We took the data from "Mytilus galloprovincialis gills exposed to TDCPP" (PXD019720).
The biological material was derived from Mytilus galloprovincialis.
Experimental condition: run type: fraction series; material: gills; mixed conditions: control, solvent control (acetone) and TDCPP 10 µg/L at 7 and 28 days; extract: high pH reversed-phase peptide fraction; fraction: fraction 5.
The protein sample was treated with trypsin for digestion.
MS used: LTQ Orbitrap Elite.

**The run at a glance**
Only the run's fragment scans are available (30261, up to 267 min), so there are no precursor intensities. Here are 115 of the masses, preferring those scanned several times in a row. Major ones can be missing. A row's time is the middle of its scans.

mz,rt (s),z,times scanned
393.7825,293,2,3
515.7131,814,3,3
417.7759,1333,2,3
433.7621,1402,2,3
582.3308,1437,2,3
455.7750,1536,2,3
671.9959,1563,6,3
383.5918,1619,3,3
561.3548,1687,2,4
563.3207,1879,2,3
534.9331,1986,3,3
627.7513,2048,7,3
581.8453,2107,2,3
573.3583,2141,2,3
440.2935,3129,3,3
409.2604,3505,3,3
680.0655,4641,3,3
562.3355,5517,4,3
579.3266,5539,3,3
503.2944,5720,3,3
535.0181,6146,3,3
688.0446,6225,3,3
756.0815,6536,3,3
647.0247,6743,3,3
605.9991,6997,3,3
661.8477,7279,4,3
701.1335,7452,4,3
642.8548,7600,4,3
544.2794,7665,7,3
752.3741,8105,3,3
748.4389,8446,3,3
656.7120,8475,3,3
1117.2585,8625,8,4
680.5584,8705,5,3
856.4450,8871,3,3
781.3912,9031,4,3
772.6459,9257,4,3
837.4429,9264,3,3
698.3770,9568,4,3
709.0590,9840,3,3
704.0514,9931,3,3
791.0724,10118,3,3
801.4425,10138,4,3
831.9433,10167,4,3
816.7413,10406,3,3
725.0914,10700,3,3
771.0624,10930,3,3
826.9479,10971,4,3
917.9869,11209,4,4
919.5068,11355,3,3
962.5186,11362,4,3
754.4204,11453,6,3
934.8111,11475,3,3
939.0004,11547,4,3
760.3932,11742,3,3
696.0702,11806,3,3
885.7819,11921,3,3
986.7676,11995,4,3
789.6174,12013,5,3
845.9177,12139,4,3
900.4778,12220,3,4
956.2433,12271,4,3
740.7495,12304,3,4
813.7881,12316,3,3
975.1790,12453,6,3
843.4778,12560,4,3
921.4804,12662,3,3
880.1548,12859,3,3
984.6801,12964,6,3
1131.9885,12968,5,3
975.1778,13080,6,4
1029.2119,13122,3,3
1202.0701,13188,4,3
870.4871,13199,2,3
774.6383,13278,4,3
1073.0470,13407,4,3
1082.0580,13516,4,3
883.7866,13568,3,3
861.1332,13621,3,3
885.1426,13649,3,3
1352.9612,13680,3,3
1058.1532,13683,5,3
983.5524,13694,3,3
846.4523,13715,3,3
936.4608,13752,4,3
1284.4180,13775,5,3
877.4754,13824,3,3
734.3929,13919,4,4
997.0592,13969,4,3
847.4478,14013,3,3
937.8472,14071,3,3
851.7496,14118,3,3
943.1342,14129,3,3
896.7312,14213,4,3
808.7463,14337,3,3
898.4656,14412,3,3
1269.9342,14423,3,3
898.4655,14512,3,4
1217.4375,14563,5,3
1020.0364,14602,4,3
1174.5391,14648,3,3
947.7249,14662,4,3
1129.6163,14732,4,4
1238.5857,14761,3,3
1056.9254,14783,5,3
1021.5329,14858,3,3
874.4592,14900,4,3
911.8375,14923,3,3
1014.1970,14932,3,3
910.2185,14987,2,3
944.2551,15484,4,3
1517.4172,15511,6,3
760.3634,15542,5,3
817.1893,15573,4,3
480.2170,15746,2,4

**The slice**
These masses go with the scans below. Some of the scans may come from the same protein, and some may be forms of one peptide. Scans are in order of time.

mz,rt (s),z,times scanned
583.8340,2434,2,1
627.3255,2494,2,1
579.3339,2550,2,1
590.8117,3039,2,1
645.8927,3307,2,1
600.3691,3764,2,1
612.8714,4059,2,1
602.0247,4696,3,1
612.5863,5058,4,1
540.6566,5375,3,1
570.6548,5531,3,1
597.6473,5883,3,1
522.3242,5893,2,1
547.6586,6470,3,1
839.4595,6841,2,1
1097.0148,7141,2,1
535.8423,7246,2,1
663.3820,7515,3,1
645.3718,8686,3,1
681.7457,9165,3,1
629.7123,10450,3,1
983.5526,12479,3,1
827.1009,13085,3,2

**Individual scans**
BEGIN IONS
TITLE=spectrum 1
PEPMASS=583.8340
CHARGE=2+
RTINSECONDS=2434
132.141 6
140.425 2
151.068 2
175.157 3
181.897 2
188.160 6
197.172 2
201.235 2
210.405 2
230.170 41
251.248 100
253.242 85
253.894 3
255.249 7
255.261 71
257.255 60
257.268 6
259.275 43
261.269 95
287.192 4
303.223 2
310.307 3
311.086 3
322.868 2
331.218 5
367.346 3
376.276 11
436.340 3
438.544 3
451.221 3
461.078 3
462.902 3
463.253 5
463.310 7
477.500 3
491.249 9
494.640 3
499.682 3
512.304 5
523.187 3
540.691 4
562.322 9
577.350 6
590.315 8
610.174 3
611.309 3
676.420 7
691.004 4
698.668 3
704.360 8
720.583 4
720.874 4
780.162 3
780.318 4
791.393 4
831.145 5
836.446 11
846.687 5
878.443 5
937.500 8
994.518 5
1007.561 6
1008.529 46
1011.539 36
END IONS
Top hit: no reliable match

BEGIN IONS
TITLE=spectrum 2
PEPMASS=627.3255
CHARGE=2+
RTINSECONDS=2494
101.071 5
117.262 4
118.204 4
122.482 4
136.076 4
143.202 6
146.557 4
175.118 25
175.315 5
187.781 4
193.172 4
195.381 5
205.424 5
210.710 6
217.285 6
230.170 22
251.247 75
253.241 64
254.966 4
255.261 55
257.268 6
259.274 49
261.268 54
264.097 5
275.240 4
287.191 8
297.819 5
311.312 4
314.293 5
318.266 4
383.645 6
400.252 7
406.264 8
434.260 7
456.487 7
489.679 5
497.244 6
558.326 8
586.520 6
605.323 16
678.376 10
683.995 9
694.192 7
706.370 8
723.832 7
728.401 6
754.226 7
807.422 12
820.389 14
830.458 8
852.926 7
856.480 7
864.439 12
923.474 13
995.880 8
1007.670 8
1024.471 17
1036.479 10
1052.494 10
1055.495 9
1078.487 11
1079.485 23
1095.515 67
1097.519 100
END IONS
Top hit: [+229.1629]-GFGNTTGSQR - high, 90%
From: Spermatogenesis-associated protein 7 (MGAL_10B087240, A0A8B6D7A4)
Assigned peaks:
immonium Q: 101.07
y1: 175.12
intact tag: 230.17
b1: 287.19
a2: 406.26
b2: 434.26
b4: 605.32
a5: 678.38
b5: 706.37
b6: 807.42
y8: 820.39
b7: 864.44

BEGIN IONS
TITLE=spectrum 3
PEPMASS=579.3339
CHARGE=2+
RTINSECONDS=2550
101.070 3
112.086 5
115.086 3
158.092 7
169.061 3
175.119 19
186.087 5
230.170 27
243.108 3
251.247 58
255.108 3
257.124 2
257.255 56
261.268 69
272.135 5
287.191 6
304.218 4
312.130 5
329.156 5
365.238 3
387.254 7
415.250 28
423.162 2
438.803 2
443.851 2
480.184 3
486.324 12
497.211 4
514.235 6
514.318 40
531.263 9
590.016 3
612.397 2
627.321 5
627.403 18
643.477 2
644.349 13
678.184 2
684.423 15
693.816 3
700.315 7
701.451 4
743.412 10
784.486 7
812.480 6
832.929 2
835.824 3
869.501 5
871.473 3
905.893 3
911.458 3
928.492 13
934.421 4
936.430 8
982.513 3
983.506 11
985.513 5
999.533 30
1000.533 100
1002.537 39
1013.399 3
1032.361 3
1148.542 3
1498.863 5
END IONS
Top hit: [+229.1629]-GQVLGQGNR - very high, 99%
From: 3'-phosphoadenosine 5'-phosphosulfate synthase (MGAL_10B045883, A0A8B6E9E5)
Assigned peaks:
immonium Q: 101.07
immonium R-NH3: 112.09
y1-NH3: 158.09
y1: 175.12
intact tag: 230.17
internal GQG: 243.11
y2-NH3: 272.14
b1: 287.19
y3-NH3: 329.16
a2: 387.25
b2: 415.25
a3: 486.32
y5-NH3: 514.24
b3: 514.32
y5: 531.26
y6-NH3: 627.32
b4: 627.40
y6: 644.35
b5: 684.42
y7: 743.41
a6: 784.49
b6: 812.48
b7: 869.50
y8: 871.47

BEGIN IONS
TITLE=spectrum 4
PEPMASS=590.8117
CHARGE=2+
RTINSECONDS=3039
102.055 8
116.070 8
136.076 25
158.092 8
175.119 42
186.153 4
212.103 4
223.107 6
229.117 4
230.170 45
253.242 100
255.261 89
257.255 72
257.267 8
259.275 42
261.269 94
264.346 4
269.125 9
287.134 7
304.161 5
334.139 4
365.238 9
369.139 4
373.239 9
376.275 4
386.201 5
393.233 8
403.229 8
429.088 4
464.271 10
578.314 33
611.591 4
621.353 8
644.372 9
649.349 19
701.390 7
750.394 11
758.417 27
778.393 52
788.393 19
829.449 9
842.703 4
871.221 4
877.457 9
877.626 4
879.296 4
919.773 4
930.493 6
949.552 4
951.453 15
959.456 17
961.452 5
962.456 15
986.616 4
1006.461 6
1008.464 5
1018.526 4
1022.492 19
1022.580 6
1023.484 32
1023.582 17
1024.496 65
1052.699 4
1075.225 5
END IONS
Top hit: [+229.1629]-YANAEVER - very high, 99%
From: Tektin (MGAL_10B025588, A0A8B6GPN2)
Assigned peaks:
immonium E: 102.06
immonium Y: 136.08
y1-NH3: 158.09
y1: 175.12
intact tag: 230.17
y2-NH3: 287.13
y2: 304.16
a1: 365.24
y3-NH3: 386.20
b1: 393.23
y3: 403.23
b2: 464.27
b3: 578.31
a4: 621.35
b4: 649.35
a5: 750.39
b5: 778.39
y7: 788.39
b6: 877.46

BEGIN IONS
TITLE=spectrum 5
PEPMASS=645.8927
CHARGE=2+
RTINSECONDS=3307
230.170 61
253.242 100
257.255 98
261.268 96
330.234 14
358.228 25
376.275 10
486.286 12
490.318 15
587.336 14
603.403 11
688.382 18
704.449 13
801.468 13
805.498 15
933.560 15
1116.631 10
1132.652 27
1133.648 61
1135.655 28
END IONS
Top hit: [+229.1629]-QQTTLNK[+229.1629] - very high, 99%
From: Dynein light intermediate chain (MGAL_10B033588, A0A8B6F4T0)
Assigned peaks:
intact tag: 230.17
a1: 330.23
b1: 358.23
y1: 376.28
b2: 486.29
y2: 490.32
b3: 587.34
y3: 603.40
b4: 688.38
y4: 704.45
b5: 801.47
y5: 805.50
y6: 933.56

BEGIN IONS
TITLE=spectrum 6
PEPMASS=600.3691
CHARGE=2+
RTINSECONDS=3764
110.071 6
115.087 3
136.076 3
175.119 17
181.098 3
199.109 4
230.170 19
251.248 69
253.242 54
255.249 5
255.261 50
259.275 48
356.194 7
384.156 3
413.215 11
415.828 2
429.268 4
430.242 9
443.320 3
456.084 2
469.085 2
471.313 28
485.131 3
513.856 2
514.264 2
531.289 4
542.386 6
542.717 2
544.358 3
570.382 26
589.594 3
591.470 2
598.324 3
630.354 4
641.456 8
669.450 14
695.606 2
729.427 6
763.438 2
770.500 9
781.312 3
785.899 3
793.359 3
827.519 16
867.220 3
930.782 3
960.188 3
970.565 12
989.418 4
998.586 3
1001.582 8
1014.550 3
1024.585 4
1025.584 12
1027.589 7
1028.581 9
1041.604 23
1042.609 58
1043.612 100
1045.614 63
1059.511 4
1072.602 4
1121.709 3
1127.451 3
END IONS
Top hit: [+42.0106]-AK[+229.1629]VVTGPTR - very high, 99%
From: Tektin (MGAL_10B025588, A0A8B6GPN2)
Assigned peaks:
y1: 175.12
intact tag: 230.17
y3-NH3: 356.19
y4-NH3: 413.22
y4: 430.24
a2: 443.32
b2: 471.31
y5-NH3: 514.26
y5: 531.29
a3: 542.39
b3: 570.38
y6: 630.35
a4: 641.46
b4: 669.45
y7: 729.43
b5: 770.50
b6: 827.52

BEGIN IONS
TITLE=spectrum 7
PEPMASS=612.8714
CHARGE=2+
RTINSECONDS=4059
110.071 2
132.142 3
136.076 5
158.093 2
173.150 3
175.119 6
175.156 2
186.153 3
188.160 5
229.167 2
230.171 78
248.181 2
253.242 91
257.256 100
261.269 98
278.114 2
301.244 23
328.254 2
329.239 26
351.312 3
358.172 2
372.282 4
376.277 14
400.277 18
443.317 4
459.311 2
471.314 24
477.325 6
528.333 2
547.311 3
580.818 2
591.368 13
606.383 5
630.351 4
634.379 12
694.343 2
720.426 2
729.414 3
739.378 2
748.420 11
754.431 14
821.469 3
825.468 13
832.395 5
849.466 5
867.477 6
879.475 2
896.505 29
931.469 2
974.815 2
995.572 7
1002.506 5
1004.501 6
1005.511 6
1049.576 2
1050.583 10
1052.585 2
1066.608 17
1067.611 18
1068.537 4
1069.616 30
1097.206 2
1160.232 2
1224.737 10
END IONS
Top hit: [+229.1629]-VAAYNTK[+229.1629] - very high, 99%
From: 3'-phosphoadenosine 5'-phosphosulfate synthase (MGAL_10B045883, A0A8B6E9E5)
Assigned peaks:
immonium Y: 136.08
intact tag: 230.17
a1: 301.24
b1: 329.24
a2: 372.28
y1: 376.28
b2: 400.28
a3: 443.32
y2-H2O: 459.31
b3: 471.31
y2: 477.33
y3: 591.37
a4: 606.38
b4: 634.38
a5: 720.43
b5: 748.42
y4: 754.43
a6: 821.47
y5: 825.47
b6: 849.47
y6-NH3: 879.48
y6: 896.51
p: 1224.74

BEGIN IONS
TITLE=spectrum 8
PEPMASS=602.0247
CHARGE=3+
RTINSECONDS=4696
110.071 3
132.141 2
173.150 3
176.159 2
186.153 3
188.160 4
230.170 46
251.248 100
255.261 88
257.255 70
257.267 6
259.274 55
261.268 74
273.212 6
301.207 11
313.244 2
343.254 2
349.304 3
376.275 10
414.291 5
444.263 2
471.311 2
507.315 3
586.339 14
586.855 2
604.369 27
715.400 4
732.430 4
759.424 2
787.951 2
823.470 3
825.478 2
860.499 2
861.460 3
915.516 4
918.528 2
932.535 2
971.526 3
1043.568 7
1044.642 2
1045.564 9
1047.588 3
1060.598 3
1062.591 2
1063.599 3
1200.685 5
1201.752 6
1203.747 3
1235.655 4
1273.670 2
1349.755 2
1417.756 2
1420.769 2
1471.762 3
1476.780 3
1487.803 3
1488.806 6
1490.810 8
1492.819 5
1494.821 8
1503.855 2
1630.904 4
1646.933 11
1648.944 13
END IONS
Top hit: [+229.1629]-AIGDK[+229.1629]EQPMK[+229.1629] - high, 90%
From: Tektin (MGAL_10B025588, A0A8B6GPN2)
Assigned peaks:
intact tag: 230.17
a1: 273.21
b1: 301.21
y1: 376.28
b2: 414.29
b3: 471.31
y2: 507.32
b4: 586.34
y3: 604.37
y4-NH3: 715.40
y4: 732.43
y5: 861.46
b7: 1200.69
y9: 1503.86

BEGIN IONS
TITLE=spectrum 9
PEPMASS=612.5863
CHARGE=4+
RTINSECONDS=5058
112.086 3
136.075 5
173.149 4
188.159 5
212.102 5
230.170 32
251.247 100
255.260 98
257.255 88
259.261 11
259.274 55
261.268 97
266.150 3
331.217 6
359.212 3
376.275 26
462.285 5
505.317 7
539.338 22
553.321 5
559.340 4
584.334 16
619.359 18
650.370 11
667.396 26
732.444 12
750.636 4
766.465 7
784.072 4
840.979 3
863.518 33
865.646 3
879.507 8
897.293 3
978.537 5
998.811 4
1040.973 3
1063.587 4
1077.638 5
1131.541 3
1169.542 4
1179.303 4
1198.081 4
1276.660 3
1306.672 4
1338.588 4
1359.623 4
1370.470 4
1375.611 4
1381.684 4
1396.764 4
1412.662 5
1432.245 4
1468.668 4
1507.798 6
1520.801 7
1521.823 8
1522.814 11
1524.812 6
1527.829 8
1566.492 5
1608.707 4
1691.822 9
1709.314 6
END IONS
Top hit: [+229.1629]-TNRPNVELC[+57.0215]RDPVQYK[+229.1629] - high, 90%
From: Tektin (MGAL_10B025588, A0A8B6GPN2)
Assigned peaks:
immonium R-NH3: 112.09
immonium Y: 136.08
intact tag: 230.17
b1: 331.22
y1: 376.28
y2: 539.34
b3-NH3: 584.33
y3-NH3: 650.37
y3: 667.40
y4: 766.47
y5: 863.52
y6: 978.54
y8-H2O: 1276.66

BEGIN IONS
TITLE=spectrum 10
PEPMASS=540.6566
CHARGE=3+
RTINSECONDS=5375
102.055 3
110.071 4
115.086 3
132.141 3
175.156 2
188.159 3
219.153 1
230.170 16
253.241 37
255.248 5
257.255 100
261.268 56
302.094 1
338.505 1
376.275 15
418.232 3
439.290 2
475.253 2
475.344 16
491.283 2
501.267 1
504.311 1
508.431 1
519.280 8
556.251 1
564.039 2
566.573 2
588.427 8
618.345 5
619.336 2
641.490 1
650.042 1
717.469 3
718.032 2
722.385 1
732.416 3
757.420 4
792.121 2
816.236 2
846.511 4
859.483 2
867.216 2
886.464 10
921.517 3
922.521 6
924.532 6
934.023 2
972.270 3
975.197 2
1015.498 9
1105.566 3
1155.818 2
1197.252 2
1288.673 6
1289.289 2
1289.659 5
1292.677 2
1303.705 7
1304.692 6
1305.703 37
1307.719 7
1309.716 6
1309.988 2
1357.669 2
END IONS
Top hit: [+229.1629]-GMTVREELVK[+229.1629] - very high, 99%
From: Apextrin C-terminal domain-containing protein (AM593_05887, A0A3L5TUU9)
Assigned peaks:
immonium E: 102.06
intact tag: 230.17
y1: 376.28
b2: 418.23
y2: 475.34
a3: 491.28
b3-H2O: 501.27
b3: 519.28
y3: 588.43
b4: 618.35
y4: 717.47
b5-NH3: 757.42
y5: 846.51
b6-NH3: 886.46
b7-NH3: 1015.50

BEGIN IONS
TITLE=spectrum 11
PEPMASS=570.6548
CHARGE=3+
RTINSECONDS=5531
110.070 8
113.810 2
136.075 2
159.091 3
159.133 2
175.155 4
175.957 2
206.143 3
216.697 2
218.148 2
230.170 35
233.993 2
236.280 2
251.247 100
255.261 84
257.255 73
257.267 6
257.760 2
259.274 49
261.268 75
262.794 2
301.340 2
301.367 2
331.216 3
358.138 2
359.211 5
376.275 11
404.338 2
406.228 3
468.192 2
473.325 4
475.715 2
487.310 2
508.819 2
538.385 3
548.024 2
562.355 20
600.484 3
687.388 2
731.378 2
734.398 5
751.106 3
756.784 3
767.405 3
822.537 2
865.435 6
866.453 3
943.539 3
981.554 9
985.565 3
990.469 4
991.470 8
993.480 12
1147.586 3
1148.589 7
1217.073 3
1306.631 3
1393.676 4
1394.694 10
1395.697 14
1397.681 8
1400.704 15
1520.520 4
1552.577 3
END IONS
Top hit: [+229.1629]-EK[+229.1629]EMGDWK[+229.1629] - high, 90%
From: non-specific serine/threonine protein kinase (MGAL_10B089353, A0A8B6EE61)
Assigned peaks:
immonium W: 159.09
intact tag: 230.17
a1: 331.22
b1: 359.21
y1: 376.28
y2: 562.36
y4: 734.40
y5: 865.44
b6: 1148.59

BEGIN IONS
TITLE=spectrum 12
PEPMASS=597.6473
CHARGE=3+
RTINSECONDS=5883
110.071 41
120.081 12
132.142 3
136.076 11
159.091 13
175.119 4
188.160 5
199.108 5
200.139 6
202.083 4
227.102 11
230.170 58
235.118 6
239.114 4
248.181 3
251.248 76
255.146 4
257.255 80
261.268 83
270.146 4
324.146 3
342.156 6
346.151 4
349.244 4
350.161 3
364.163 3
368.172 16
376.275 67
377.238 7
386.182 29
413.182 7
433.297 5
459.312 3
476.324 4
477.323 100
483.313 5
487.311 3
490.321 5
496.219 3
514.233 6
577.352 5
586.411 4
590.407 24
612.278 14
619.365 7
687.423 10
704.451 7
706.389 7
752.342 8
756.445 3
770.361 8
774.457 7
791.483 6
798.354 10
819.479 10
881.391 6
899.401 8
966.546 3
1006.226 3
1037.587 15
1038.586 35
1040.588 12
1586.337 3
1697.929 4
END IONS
Top hit: FTHPEWTTSNLTK[+229.1629] - very high, 99%
From: Tektin (MGAL_10B025588, A0A8B6GPN2)
Assigned peaks:
immonium H: 110.07
immonium F: 120.08
immonium W: 159.09
intact tag: 230.17
internal HPE-H2O: 346.15
internal HPE: 364.16
b3-H2O: 368.17
y1: 376.28
b3: 386.18
internal PEW: 413.18
y2-H2O: 459.31
y2: 477.32
y3: 590.41
b5: 612.28
y4-NH3: 687.42
y4: 704.45
a6: 770.36
y5-NH3: 774.46
y5: 791.48
b6: 798.35
b7-H2O: 881.39
b7: 899.40

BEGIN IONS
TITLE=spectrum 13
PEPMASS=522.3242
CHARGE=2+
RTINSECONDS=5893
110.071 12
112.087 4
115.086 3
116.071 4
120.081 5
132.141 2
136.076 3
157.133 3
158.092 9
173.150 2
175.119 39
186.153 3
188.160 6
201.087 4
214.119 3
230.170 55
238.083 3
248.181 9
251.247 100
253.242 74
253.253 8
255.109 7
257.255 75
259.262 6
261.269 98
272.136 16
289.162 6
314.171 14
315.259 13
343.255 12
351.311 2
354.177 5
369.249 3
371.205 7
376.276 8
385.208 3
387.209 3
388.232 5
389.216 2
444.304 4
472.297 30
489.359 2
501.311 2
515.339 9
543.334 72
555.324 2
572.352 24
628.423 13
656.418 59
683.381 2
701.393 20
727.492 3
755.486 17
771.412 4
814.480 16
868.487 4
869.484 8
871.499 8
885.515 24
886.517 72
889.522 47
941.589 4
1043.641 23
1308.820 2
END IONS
Top hit: [+229.1629]-LEAIVNR - very high, 99%
From: 26S proteasome regulatory subunit N2 (MGAL_10B036886, A0A8B6FQD5)
Assigned peaks:
immonium R-NH3: 112.09
y1-NH3: 158.09
y1: 175.12
intact tag: 230.17
y2-NH3: 272.14
y2: 289.16
internal EAI: 314.17
a1: 315.26
b1: 343.26
y3-NH3: 371.21
y3: 388.23
a2: 444.30
b2: 472.30
y4: 501.31
a3: 515.34
b3: 543.33
y5-NH3: 555.32
y5: 572.35
a4: 628.42
b4: 656.42
y6-H2O: 683.38
y6: 701.39
a5: 727.49
b5: 755.49
p: 1043.64

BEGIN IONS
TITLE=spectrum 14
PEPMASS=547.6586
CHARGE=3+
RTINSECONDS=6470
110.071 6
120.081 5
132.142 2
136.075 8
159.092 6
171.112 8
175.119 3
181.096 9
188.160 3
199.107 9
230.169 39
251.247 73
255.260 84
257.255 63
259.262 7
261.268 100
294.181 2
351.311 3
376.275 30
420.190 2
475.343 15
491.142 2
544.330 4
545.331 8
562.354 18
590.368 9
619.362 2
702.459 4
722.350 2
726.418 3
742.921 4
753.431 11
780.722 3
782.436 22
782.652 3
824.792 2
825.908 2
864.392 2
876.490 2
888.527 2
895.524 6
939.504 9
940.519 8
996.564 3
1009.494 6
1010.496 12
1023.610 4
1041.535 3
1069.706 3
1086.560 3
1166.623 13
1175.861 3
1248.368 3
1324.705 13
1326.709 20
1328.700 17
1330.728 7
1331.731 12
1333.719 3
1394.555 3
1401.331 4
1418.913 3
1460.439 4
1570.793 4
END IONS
Top hit: [+229.1629]-K[+229.1629]DWYDVK[+229.1629] - high, 90%
From: Small ribosomal subunit protein eS1 (MGAL_10B057105, A0A8B6CX88)
Assigned peaks:
immonium Y: 136.08
immonium W: 159.09
intact tag: 230.17
y1: 376.28
y2: 475.34
y3: 590.37
b2: 702.46
y4: 753.43
b3: 888.53
y5: 939.50
b5: 1166.62

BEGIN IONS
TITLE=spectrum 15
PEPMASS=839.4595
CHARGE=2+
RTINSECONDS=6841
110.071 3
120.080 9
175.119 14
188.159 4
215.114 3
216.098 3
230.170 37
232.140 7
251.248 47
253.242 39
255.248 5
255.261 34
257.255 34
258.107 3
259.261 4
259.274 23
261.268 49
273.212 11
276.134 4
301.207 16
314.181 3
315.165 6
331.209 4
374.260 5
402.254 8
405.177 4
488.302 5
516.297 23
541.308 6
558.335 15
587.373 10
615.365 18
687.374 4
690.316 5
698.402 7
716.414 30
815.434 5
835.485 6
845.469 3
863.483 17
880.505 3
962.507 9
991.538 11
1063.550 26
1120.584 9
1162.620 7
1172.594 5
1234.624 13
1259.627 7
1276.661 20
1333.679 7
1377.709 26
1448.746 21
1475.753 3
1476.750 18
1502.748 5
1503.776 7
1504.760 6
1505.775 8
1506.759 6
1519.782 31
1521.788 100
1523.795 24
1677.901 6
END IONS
Top hit: [+229.1629]-ATNVTFQENLVGR - very high, 99%
From: 3'-phosphoadenosine 5'-phosphosulfate synthase (MGAL_10B045883, A0A8B6E9E5)
Assigned peaks:
immonium F: 120.08
y1: 175.12
y2-NH3: 215.11
intact tag: 230.17
y2: 232.14
a1: 273.21
b1: 301.21
y3-NH3: 314.18
internal TNV: 315.17
y3: 331.21
a2: 374.26
b2: 402.25
internal FQE: 405.18
a3: 488.30
b3: 516.30
y5-NH3: 541.31
y5: 558.34
a4: 587.37
b4: 615.37
y6: 687.37
b5-H2O: 698.40
b5: 716.41
y7: 815.43
a6: 835.49
b6-H2O: 845.47
b6: 863.48
y8: 962.51
b7: 991.54
y9: 1063.55
b8: 1120.58
y10: 1162.62
b9: 1234.62
y11-NH3: 1259.63
y11: 1276.66
y12: 1377.71
p: 1677.90

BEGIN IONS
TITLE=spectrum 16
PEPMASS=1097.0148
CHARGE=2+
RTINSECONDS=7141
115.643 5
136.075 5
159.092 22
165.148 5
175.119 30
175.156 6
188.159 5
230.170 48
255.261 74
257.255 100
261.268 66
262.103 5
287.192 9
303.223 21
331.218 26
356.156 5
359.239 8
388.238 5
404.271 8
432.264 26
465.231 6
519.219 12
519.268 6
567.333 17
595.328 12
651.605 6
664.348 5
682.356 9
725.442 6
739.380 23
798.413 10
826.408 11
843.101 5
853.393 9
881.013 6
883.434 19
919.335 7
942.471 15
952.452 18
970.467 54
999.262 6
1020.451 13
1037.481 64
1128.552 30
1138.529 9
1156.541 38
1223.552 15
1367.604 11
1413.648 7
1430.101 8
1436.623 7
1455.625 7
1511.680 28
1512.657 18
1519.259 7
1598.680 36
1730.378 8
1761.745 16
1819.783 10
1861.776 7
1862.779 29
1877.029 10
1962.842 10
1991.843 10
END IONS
Top hit: [+229.1629]-TTYSGSGSWPSGNYC[+57.0215]IAR - very high, 99%
From: Apextrin C-terminal domain-containing protein (AM593_05887, A0A3L5TUU9)
Assigned peaks:
immonium Y: 136.08
immonium W: 159.09
y1: 175.12
intact tag: 230.17
a1: 303.22
b1: 331.22
internal PSGN: 356.16
y3: 359.24
a2: 404.27
b2: 432.26
internal PSGNY: 519.22
y4: 519.27
a3: 567.33
b3: 595.33
b4-H2O: 664.35
b4: 682.36
b5: 739.38
a6: 798.41
b6: 826.41
y7: 853.39
b7: 883.43
a8: 942.47
b8-H2O: 952.45
b8: 970.47
y9-NH3: 1020.45
y9: 1037.48
a9: 1128.55
b9-H2O: 1138.53
b9: 1156.54
y10: 1223.55
y12: 1367.60
y13-H2O: 1436.62
b13: 1511.68
y15: 1598.68
y16: 1761.75
y17: 1862.78

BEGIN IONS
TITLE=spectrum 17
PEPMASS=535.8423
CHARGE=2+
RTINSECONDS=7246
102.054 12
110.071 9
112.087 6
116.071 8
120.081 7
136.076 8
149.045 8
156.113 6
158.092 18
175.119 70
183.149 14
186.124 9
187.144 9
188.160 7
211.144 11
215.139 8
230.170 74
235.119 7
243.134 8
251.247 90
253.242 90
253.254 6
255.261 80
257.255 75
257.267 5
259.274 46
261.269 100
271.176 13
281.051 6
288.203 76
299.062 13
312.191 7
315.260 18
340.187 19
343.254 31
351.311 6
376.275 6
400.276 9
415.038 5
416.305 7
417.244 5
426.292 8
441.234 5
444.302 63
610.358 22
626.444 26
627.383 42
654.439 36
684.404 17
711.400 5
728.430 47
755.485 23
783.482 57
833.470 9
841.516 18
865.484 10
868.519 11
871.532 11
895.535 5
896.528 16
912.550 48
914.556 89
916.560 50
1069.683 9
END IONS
Top hit: [+229.1629]-LTPLELR - high, 90%
From: 3'-phosphoadenosine 5'-phosphosulfate synthase (MGAL_10B045883, A0A8B6E9E5)
Assigned peaks:
immonium E: 102.05
immonium R-NH3: 112.09
y1-NH3: 158.09
y1: 175.12
intact tag: 230.17
y2-NH3: 271.18
y2: 288.20
internal TPL: 312.19
a1: 315.26
internal PLE: 340.19
b1: 343.25
a2: 416.31
y3: 417.24
b2-H2O: 426.29
internal TPLE: 441.23
b2: 444.30
y5-NH3: 610.36
a4: 626.44
y5: 627.38
b4: 654.44
y6-NH3: 711.40
y6: 728.43
a5: 755.49
b5: 783.48

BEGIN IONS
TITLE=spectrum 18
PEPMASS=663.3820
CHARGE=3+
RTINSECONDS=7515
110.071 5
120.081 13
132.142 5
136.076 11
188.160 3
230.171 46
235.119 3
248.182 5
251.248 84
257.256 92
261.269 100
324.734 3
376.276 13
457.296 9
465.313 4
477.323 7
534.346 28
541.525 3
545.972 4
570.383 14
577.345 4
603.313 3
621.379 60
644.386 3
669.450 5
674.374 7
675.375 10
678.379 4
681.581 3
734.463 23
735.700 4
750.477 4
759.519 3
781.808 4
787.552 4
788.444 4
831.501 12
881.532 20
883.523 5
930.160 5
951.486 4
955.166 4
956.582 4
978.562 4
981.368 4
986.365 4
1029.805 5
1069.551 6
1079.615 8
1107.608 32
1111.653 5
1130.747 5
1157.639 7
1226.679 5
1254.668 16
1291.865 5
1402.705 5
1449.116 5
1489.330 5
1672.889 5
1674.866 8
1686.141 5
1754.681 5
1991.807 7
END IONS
Top hit: [+229.1629]-K[+229.1629]EDFEFISGTK[+229.1629] - very high, 99%
From: 3'-phosphoadenosine 5'-phosphosulfate synthase (MGAL_10B045883, A0A8B6E9E5)
Assigned peaks:
immonium F: 120.08
intact tag: 230.17
y1: 376.28
y2: 477.32
y3: 534.35
y4: 621.38
b7-H2O 2+: 675.38
y5: 734.46
b3: 831.50
y6: 881.53
b4: 978.56
a5: 1079.62
b5: 1107.61
y8: 1157.64
a6: 1226.68
b6: 1254.67

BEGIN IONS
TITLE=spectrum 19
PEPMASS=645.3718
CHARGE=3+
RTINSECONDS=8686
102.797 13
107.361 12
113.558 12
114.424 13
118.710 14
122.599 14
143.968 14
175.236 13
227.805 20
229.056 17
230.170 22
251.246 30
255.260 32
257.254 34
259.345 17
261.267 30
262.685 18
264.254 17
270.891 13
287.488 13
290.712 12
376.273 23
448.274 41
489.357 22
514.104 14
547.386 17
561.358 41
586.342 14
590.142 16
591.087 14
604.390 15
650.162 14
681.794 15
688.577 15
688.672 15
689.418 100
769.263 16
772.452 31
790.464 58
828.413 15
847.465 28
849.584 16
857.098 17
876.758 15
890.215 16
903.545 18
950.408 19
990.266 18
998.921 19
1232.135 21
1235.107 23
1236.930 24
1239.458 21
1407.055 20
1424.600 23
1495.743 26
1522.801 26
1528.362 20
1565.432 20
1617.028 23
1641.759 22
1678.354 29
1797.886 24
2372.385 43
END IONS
Top hit: [+229.1629]-AFIQTLPSDQDIK[+229.1629] - very high, 99%
From: CLIC N-terminal domain-containing protein (MGAL_10B092320A, A0A8B6C045)
Assigned peaks:
intact tag: 230.17
y1: 376.27
b2: 448.27
y2: 489.36
b3: 561.36
y3: 604.39
b4: 689.42
b5-H2O: 772.45
b5: 790.46
y5: 847.47
b6: 903.55

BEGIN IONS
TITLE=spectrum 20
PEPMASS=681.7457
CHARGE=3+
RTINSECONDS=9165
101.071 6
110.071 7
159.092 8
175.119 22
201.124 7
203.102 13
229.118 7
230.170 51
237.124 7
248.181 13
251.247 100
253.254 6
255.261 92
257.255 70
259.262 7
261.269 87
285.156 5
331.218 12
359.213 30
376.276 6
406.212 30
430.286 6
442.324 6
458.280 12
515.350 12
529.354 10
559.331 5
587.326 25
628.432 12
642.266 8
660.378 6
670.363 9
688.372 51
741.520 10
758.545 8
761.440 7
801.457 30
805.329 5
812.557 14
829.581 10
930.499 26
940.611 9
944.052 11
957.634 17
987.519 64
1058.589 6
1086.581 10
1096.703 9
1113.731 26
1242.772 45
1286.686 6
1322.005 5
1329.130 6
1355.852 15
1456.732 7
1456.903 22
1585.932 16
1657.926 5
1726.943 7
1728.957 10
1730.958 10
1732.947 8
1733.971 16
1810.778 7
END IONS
Top hit: [+229.1629]-EVETIEGVQALLK[+229.1629]R - very high, 99%
From: Tektin (MGAL_10B025588, A0A8B6GPN2)
Assigned peaks:
immonium Q: 101.07
y1: 175.12
internal VE-CO: 201.12
internal VE: 229.12
intact tag: 230.17
internal GVQ: 285.16
a1: 331.22
b1: 359.21
a2: 430.29
b2: 458.28
y2-NH3: 515.35
a3: 559.33
b3: 587.33
y3-NH3: 628.43
a4: 660.38
b4-H2O: 670.36
b4: 688.37
y4-NH3: 741.52
y4: 758.55
b5: 801.46
y5-NH3: 812.56
y5: 829.58
b6: 930.50
y6-NH3: 940.61
y6: 957.63
b7: 987.52
a8: 1058.59
b8: 1086.58
y8-NH3: 1096.70
y8: 1113.73
y9: 1242.77
y10: 1355.85
y11: 1456.90
y12: 1585.93

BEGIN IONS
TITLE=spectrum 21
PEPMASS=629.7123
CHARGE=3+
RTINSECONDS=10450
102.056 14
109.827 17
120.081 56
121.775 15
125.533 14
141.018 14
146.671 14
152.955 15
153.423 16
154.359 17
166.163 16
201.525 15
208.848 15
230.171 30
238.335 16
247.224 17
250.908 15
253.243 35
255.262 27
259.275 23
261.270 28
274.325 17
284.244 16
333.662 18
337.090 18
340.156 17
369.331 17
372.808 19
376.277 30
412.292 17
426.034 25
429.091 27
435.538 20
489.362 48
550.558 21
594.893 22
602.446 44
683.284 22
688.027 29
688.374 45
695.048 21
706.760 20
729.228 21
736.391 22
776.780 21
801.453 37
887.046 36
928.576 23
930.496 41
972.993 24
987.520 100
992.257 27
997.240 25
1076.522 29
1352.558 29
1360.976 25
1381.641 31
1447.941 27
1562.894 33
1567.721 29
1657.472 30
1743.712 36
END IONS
Against scan 20, this peptide measures about 156.10 Da lighter. The peaks in common include that scan's b4, b5, b6 and b7. Shifted by that mass: scan 20's y4 to 602.45 (y3 here).
Top hit: [+229.1629]-EVETIEGVQALLK[+229.1629] - very high, 99%
From: Tektin (MGAL_10B025588, A0A8B6GPN2)
Assigned peaks:
immonium E: 102.06
intact tag: 230.17
y1: 376.28
y2: 489.36
y3: 602.45
b4: 688.37
b5: 801.45
b6: 930.50
b7: 987.52

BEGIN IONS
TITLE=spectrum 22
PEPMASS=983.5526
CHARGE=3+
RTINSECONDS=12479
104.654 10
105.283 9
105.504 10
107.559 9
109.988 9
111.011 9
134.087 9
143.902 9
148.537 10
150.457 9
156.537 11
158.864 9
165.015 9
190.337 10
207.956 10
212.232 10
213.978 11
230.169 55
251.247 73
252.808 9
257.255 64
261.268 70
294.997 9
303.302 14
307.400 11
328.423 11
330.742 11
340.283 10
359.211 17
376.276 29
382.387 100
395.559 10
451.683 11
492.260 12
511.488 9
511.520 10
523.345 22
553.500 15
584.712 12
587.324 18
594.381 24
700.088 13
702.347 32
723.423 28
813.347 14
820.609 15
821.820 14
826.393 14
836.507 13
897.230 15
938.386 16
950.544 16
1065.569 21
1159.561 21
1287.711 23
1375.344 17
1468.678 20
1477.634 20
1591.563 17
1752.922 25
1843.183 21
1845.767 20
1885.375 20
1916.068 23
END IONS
Top hit: [+229.1629]-ELDDK[+229.1629]LN[+0.9840]GLAIEIDNLEAFK[+229.1629] - high, 90%
From: Tektin (MGAL_10B025588, A0A8B6GPN2)
Assigned peaks:
intact tag: 230.17
b1: 359.21
y1: 376.28
y2: 523.35
b3: 587.32
y3: 594.38
b4: 702.35
y4: 723.42
y5: 836.51
y6: 950.54
y7: 1065.57
b7: 1287.71

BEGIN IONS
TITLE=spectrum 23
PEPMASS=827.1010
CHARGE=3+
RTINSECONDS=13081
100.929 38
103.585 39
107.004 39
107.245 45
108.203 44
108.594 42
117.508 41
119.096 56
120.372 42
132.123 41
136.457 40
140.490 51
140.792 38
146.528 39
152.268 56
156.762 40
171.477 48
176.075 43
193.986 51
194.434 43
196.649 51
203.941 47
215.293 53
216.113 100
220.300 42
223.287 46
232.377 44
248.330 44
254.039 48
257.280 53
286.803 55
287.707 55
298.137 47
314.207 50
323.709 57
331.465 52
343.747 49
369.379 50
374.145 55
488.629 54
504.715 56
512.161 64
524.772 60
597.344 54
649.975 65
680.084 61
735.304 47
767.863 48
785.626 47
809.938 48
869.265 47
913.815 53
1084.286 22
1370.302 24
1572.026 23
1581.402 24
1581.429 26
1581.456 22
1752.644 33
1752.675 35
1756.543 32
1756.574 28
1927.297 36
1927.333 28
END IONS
Top hit: unidentified

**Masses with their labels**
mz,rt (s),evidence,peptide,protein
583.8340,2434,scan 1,not assigned,-
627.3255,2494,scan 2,[+229.1629]-GFGNTTGSQR,Spermatogenesis-associated protein 7 (A0A8B6D7A4)
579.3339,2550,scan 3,[+229.1629]-GQVLGQGNR,3'-phosphoadenosine 5'-phosphosulfate synthase (A0A8B6E9E5)
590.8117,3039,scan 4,[+229.1629]-YANAEVER,Tektin (A0A8B6GPN2)
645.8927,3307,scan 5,[+229.1629]-QQTTLNK[+229.1629],Dynein light intermediate chain (A0A8B6F4T0)
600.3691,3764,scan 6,[+42.0106]-AK[+229.1629]VVTGPTR,Tektin (A0A8B6GPN2)
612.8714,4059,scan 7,[+229.1629]-VAAYNTK[+229.1629],3'-phosphoadenosine 5'-phosphosulfate synthase (A0A8B6E9E5)
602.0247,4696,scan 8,[+229.1629]-AIGDK[+229.1629]EQPMK[+229.1629],Tektin (A0A8B6GPN2)
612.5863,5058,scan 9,[+229.1629]-TNRPNVELC[+57.0215]RDPVQYK[+229.1629],Tektin (A0A8B6GPN2)
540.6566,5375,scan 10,[+229.1629]-GMTVREELVK[+229.1629],Apextrin C-terminal domain-containing protein (A0A3L5TUU9)
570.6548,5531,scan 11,[+229.1629]-EK[+229.1629]EMGDWK[+229.1629],non-specific serine/threonine protein kinase (A0A8B6EE61)
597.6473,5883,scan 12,FTHPEWTTSNLTK[+229.1629],Tektin (A0A8B6GPN2)
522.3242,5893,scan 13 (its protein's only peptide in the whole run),[+229.1629]-LEAIVNR,26S proteasome regulatory subunit N2 (A0A8B6FQD5) (rests on one peptide)
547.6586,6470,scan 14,[+229.1629]-K[+229.1629]DWYDVK[+229.1629],Small ribosomal subunit protein eS1 (A0A8B6CX88)
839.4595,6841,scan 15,[+229.1629]-ATNVTFQENLVGR,3'-phosphoadenosine 5'-phosphosulfate synthase (A0A8B6E9E5)
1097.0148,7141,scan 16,[+229.1629]-TTYSGSGSWPSGNYC[+57.0215]IAR,Apextrin C-terminal domain-containing protein (A0A3L5TUU9)
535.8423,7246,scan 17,[+229.1629]-LTPLELR,3'-phosphoadenosine 5'-phosphosulfate synthase (A0A8B6E9E5)
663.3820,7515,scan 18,[+229.1629]-K[+229.1629]EDFEFISGTK[+229.1629],3'-phosphoadenosine 5'-phosphosulfate synthase (A0A8B6E9E5)
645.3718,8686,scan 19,[+229.1629]-AFIQTLPSDQDIK[+229.1629],CLIC N-terminal domain-containing protein (A0A8B6C045)
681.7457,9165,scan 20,[+229.1629]-EVETIEGVQALLK[+229.1629]R,Tektin (A0A8B6GPN2)
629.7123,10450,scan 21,[+229.1629]-EVETIEGVQALLK[+229.1629],Tektin (A0A8B6GPN2)
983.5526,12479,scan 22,[+229.1629]-ELDDK[+229.1629]LN[+0.9840]GLAIEIDNLEAFK[+229.1629],Tektin (A0A8B6GPN2)
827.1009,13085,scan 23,not assigned,-

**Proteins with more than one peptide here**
- Scans 3, 7, 15, 17 and 18: 5 peptides of 3'-phosphoadenosine 5'-phosphosulfate synthase (MGAL_10B045883, A0A8B6E9E5). These scans cover residues 14-26, 30-38, 387-393, 550-556 and 568-578 of its 612 residues.
- Scans 4, 6, 8, 9, 12, 20, 21 and 22: 8 peptides of Tektin (MGAL_10B025588, A0A8B6GPN2). These scans cover residues 2-31, 76-95, 139-152, 302-311 and 321-336 of its 402 residues.
- Scans 10 and 16: 2 peptides of Apextrin C-terminal domain-containing protein (AM593_05887, A0A3L5TUU9). These scans cover residues 68-85 and 116-125 of its 148 residues.